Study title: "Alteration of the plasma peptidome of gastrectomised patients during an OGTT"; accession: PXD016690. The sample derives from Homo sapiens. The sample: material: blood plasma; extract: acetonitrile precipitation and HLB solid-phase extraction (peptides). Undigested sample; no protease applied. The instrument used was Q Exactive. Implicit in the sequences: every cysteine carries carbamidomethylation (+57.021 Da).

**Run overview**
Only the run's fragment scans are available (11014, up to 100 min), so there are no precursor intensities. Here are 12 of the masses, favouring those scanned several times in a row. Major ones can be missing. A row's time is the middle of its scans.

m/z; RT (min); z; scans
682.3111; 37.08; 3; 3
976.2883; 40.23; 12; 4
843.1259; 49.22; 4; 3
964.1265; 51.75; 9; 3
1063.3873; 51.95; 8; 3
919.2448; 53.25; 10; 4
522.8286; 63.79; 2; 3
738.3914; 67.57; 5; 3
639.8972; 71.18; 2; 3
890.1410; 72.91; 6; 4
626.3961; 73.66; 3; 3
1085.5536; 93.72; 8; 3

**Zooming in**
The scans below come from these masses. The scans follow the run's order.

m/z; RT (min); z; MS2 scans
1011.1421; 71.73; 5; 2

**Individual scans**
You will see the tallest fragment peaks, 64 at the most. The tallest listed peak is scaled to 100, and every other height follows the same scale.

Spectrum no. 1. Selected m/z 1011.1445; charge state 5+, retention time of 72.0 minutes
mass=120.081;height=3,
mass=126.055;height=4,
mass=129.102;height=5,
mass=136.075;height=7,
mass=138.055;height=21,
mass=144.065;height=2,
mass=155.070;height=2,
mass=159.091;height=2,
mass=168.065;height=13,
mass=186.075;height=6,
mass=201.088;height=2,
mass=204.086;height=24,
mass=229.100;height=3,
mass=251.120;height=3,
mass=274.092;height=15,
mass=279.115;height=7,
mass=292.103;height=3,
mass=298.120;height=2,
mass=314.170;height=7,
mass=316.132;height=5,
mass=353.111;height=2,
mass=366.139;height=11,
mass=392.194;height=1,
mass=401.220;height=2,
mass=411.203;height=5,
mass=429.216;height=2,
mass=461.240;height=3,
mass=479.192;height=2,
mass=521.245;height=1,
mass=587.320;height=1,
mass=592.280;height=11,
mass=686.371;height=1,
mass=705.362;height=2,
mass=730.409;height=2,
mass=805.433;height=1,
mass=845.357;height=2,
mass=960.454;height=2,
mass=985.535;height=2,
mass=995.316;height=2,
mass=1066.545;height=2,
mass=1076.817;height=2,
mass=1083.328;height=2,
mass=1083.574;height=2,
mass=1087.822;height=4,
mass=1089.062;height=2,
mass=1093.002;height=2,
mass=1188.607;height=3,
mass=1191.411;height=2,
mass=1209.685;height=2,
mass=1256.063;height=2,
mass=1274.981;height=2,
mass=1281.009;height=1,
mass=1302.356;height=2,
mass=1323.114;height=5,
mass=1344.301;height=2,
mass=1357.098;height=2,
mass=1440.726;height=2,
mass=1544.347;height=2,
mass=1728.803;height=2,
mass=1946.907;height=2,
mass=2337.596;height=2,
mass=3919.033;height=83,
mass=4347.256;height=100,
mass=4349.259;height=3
First choice: not identified

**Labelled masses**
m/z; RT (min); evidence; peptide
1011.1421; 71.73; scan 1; unknown